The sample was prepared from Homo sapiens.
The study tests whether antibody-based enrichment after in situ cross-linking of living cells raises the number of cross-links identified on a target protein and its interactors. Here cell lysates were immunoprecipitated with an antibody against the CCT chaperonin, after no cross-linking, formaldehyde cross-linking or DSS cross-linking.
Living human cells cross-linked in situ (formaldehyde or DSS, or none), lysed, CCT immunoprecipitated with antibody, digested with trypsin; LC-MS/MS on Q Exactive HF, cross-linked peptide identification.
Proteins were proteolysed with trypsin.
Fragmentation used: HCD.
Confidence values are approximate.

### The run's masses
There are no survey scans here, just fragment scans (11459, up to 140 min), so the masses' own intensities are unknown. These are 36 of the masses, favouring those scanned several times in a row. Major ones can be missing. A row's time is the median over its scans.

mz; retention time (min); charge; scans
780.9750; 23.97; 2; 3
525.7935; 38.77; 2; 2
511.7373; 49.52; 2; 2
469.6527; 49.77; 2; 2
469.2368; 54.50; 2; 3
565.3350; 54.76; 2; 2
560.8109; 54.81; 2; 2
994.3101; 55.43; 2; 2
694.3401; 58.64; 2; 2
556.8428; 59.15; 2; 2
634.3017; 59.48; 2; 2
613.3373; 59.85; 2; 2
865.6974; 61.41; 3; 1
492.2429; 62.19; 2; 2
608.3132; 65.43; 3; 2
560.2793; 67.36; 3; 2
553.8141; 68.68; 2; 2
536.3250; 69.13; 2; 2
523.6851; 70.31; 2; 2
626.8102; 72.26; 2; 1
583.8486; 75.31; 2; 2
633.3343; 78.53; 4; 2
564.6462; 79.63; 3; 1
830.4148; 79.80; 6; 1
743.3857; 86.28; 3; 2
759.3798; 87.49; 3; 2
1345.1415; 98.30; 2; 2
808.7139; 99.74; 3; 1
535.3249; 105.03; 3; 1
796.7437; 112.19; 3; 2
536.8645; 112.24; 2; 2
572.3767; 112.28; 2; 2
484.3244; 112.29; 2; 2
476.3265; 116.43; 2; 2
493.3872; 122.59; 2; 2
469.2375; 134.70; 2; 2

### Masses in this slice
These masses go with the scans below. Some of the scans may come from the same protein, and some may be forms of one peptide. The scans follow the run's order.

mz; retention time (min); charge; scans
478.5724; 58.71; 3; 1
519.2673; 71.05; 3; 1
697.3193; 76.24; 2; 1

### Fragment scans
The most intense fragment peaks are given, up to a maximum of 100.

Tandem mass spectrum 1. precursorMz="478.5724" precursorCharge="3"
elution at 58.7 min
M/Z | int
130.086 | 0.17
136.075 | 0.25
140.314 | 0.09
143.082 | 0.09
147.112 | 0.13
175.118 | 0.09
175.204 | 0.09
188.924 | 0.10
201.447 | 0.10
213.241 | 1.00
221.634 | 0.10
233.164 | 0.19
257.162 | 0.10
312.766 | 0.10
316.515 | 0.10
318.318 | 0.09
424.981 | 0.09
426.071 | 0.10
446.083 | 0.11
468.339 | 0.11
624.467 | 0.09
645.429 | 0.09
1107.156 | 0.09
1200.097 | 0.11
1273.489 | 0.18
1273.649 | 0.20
Shortlist: no confident match

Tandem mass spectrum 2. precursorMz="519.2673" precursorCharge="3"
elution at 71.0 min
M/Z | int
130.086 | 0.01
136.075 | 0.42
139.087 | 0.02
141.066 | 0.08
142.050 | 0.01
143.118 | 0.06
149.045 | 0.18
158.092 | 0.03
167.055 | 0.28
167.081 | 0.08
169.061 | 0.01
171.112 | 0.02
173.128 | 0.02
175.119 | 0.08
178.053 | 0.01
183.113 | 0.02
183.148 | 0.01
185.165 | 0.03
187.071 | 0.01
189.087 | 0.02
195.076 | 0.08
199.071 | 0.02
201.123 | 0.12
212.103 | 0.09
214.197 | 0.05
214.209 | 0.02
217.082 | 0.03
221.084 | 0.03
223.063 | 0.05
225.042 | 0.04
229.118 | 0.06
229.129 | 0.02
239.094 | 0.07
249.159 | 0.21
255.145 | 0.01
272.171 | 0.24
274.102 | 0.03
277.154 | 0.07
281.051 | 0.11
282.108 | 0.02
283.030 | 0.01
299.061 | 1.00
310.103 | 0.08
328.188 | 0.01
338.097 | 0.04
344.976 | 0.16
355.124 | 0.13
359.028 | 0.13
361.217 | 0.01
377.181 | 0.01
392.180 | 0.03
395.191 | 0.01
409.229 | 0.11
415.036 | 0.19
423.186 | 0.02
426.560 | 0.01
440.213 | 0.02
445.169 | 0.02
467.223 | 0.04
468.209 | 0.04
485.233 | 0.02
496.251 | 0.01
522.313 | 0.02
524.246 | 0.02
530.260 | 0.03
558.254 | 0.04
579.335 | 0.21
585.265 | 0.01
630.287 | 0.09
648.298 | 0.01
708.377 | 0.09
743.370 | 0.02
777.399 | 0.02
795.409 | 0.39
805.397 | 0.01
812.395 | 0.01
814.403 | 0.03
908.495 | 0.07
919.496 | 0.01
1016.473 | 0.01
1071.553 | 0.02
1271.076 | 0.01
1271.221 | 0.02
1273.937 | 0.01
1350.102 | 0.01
Shortlist:
  (+57.02)-QADLYISEGLHPR | medium
Protein: T-complex protein 1 subunit zeta (CCT6A, P40227) (or a close relative), if the peptide is right
Identified fragments: imm(Y) at 136.08, a1 at 158.09, y1 at 175.12, a2 at 229.13, y2-NH3 at 255.15, y2 at 272.17, internal-SEG at 274.10, b3-NH3 at 355.12, internal-DLY at 392.18, y3 at 409.23, b4-H2O at 467.22, b4-NH3 at 468.21, b4 at 485.23, y4 at 522.31, y5 at 579.34, b5-H2O at 630.29, b5 at 648.30, y6 at 708.38, b6-H2O at 743.37, y7-H2O at 777.40, y7 at 795.41, y8 at 908.50, b9-H2O at 1016.47, y9 at 1071.55

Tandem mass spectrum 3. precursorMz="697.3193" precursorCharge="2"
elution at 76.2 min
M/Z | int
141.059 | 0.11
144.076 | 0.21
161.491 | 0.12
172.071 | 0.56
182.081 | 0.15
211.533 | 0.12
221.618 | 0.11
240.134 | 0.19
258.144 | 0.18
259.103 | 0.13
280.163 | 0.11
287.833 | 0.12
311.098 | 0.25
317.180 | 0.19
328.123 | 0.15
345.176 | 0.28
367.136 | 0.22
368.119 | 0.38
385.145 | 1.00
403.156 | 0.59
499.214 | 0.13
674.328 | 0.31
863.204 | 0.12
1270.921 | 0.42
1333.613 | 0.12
Shortlist: unknown

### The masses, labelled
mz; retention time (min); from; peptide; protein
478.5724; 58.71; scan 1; unknown; -
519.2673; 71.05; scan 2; (+57.02)-QADLYISEGLHPR (uncertain); CCT6A (or a close relative), if the peptide is right
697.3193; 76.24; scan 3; unknown; -